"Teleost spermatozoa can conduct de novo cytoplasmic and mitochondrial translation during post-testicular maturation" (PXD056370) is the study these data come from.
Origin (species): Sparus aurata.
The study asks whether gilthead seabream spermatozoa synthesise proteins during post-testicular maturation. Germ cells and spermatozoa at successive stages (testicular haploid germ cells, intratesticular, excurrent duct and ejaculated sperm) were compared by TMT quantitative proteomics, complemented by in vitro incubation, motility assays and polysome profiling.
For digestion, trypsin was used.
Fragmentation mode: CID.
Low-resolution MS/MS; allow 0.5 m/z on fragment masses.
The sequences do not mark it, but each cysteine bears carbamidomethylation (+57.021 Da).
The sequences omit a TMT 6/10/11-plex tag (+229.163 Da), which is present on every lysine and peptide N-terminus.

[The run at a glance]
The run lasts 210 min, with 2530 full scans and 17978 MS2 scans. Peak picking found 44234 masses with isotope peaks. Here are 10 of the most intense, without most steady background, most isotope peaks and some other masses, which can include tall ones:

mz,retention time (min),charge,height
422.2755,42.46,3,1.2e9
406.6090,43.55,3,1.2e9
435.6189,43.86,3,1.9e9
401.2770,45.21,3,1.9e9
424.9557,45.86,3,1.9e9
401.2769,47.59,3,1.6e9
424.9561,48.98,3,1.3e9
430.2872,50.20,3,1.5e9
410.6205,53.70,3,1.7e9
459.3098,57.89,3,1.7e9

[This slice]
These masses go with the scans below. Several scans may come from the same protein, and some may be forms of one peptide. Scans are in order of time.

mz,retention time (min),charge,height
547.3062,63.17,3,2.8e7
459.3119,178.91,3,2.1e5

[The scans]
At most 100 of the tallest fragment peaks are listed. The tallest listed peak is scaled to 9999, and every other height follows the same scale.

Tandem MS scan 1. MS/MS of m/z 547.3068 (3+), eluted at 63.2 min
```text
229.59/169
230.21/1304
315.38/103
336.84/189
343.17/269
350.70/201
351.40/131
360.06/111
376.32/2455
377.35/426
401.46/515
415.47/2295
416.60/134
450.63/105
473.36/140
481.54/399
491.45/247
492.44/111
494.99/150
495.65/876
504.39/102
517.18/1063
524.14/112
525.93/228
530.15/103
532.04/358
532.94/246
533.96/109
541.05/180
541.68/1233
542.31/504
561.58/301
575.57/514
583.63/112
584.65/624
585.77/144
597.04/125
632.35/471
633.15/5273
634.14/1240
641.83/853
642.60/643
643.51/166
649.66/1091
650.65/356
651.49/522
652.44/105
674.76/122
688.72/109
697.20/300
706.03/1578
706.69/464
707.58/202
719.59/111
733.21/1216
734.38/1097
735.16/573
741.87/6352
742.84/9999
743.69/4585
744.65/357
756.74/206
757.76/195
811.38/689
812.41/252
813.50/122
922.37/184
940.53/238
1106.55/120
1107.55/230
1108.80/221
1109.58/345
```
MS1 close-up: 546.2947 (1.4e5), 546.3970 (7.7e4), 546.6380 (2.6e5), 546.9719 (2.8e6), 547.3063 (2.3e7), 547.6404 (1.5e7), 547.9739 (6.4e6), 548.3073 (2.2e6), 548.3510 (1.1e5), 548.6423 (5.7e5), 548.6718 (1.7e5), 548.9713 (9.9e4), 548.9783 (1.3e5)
Candidates: unassigned

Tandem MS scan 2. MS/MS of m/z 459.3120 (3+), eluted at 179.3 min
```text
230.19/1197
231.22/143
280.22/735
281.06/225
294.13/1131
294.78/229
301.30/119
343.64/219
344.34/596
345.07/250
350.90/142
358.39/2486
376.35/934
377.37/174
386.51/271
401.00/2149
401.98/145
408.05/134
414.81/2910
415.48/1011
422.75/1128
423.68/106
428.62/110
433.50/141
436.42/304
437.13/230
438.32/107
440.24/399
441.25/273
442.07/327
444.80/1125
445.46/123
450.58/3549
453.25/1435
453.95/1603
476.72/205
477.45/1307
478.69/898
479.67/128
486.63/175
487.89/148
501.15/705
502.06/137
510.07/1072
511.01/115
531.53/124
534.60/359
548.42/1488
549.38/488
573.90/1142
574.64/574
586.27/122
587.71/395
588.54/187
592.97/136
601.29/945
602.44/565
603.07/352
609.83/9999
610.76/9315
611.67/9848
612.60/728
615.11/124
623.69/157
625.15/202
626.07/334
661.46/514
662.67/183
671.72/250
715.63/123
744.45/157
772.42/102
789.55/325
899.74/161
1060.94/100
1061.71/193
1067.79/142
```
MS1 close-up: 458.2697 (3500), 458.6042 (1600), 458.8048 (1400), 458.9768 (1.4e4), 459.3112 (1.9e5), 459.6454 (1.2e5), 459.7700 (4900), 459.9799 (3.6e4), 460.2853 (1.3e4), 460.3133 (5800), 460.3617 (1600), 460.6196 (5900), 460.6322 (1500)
Candidates: no reliable match

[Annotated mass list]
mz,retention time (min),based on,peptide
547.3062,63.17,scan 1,unlabelled
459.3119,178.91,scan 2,unlabelled